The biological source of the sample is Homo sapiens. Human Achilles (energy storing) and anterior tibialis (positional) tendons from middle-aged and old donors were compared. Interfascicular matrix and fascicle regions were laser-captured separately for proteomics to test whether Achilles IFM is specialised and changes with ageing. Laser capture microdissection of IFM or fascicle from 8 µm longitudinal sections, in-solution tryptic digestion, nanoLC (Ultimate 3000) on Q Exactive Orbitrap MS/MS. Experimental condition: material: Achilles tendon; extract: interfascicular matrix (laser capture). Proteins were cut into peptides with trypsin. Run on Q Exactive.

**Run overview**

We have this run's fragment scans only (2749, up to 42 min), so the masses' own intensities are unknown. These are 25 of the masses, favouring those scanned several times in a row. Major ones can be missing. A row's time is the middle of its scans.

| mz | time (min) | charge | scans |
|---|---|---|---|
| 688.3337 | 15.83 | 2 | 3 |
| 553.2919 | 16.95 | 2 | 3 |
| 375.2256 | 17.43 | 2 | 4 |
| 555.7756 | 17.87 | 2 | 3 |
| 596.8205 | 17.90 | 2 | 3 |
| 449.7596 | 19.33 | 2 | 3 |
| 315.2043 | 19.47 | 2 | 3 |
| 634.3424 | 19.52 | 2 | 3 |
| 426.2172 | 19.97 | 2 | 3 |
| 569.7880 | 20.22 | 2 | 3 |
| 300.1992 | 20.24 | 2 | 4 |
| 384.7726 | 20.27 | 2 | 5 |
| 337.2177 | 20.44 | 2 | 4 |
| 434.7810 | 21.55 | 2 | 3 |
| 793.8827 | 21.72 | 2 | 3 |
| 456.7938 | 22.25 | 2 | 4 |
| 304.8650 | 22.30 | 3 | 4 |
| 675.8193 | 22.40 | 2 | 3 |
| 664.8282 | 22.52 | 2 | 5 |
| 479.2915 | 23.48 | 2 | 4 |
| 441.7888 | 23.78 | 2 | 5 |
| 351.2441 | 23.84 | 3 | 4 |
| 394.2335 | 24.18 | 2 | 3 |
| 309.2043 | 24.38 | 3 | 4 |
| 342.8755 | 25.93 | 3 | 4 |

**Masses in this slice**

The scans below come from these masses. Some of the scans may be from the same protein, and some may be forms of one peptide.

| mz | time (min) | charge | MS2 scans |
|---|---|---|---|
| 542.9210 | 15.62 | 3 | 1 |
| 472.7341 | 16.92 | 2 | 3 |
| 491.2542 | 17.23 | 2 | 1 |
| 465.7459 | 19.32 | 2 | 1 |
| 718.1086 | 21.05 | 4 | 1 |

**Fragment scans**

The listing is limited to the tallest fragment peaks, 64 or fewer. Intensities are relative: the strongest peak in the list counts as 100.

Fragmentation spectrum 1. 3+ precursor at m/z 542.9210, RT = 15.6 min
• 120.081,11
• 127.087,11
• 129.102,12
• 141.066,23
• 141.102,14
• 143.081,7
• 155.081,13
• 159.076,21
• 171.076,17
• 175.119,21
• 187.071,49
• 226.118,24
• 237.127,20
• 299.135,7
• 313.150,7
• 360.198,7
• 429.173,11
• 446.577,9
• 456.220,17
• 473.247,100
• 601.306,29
Hits:
  GEVGPAGSP(ox)GSNGAP(ox)GQR: very low
Source protein: Collagen alpha-1(III) chain (COL3A1, P02461), if the peptide is right
Peak annotations:
* 127.087 = int. GP-CO
* 143.081 = int. P(ox)G-CO
* 155.081 = int. GP
* 159.076 = a2
* 171.076 = int. P(ox)G
* 175.119 = y1
* 187.071 = b2
* 226.118 = int. GPA
* 237.127 = y4 2+
* 299.135 = int. P(ox)GQ
* 313.150 = int. PAGS
* 360.198 = y3
* 429.173 = int. P(ox)GSNG
* 456.220 = y4-NH3
* 473.247 = y4
* 601.306 = y6

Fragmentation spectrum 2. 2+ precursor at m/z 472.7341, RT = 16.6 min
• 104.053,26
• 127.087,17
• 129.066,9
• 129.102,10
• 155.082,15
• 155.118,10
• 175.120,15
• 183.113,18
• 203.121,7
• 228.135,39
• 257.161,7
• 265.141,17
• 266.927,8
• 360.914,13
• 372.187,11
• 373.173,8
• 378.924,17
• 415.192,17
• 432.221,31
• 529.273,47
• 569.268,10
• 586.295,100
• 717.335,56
Hits:
  AGVMGPP(ox)GSR: moderate
Source protein: Collagen alpha-2(I) chain (COL1A2, P08123), if the peptide is right
Peak annotations:
* 104.053 = imm M
* 127.087 = int. GP-CO
* 129.066 = b2
* 155.082 = int. GP
* 175.120 = y1
* 228.135 = b3
* 265.141 = y5 2+
* 415.192 = y4-NH3
* 432.221 = y4
* 529.273 = y5
* 569.268 = y6-NH3
* 586.295 = y6
* 717.335 = y7

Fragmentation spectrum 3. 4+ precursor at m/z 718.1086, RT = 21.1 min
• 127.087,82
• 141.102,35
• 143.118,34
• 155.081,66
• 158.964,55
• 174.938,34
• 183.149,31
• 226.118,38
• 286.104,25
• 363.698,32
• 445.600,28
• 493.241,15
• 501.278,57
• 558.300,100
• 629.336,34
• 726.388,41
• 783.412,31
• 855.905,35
Hits:
  GLTGPIGPP(ox)GPAGAP(ox)GDKGESGPSGPAGPTGAR: very low
Source protein: Collagen alpha-1(I) chain (COL1A1, P02452), if the peptide is right
Peak annotations:
* 127.087 = int. GP-CO
* 143.118 = a2
* 155.081 = int. GP
* 226.118 = int. GPA
* 286.104 = int. P(ox)GD
* 363.698 = y8 2+
* 493.241 = int. PP(ox)GPAG
* 501.278 = y5
* 558.300 = y6
* 629.336 = y7
* 726.388 = y8
* 783.412 = y9
* 855.905 = y19 2+

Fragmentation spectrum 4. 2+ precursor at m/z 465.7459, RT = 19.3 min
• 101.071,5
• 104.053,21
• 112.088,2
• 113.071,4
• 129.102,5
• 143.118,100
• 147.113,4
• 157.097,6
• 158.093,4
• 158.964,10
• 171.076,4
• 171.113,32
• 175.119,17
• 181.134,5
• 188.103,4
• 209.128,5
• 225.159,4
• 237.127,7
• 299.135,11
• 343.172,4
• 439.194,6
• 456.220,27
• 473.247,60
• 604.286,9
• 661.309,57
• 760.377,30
Hits:
  GIVGMP(ox)GQR: moderate
Source protein: Collagen alpha-2(V) chain (COL5A2, P05997), if the peptide is right
Peak annotations:
* 101.071 = imm Q
* 104.053 = imm M
* 112.088 = imm R-NH3
* 129.102 = int. VG-CO
* 143.118 = a2
* 157.097 = int. VG
* 158.093 = y1-NH3
* 171.076 = int. P(ox)G
* 171.113 = b2
* 175.119 = y1
* 237.127 = y4 2+
* 299.135 = int. P(ox)GQ
* 343.172 = y3-NH3
* 456.220 = y4-NH3
* 473.247 = y4
* 604.286 = y5
* 661.309 = y6
* 760.377 = y7

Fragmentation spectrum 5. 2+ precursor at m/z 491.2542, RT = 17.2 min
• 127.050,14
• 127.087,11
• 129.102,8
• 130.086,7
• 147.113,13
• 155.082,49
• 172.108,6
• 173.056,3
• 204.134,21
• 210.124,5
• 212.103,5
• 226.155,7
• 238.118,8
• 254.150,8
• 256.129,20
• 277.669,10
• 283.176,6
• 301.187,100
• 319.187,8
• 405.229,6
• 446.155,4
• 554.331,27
Hits:
  GDPGTPGVPGK: high
Source protein: Collagen alpha-1(IV) chain (COL4A1, P02462)
Peak annotations:
* 127.087 = int. PG-CO
* 129.102 = y1-H2O
* 130.086 = y1-NH3
* 147.113 = y1
* 155.082 = int. PG
* 173.056 = b2
* 204.134 = y2
* 238.118 = int. PGT-H2O
* 254.150 = int. PGV
* 256.129 = int. PGT
* 277.669 = y6 2+
* 283.176 = y3-H2O
* 301.187 = y3
* 319.187 = y7-H2O 2+
* 405.229 = y9 2+
* 554.331 = y6

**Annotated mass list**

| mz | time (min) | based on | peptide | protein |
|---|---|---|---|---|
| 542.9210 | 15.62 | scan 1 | GEVGPAGSP(ox)GSNGAP(ox)GQR (only a guess) | COL3A1, if the peptide is right |
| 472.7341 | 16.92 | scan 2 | AGVMGPP(ox)GSR (uncertain) | COL1A2, if the peptide is right |
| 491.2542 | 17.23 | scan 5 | GDPGTPGVPGK | COL4A1 |
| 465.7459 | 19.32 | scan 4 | GIVGMP(ox)GQR (uncertain) | COL5A2, if the peptide is right |
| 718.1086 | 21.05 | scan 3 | GLTGPIGPP(ox)GPAGAP(ox)GDKGESGPSGPAGPTGAR (only a guess) | COL1A1, if the peptide is right |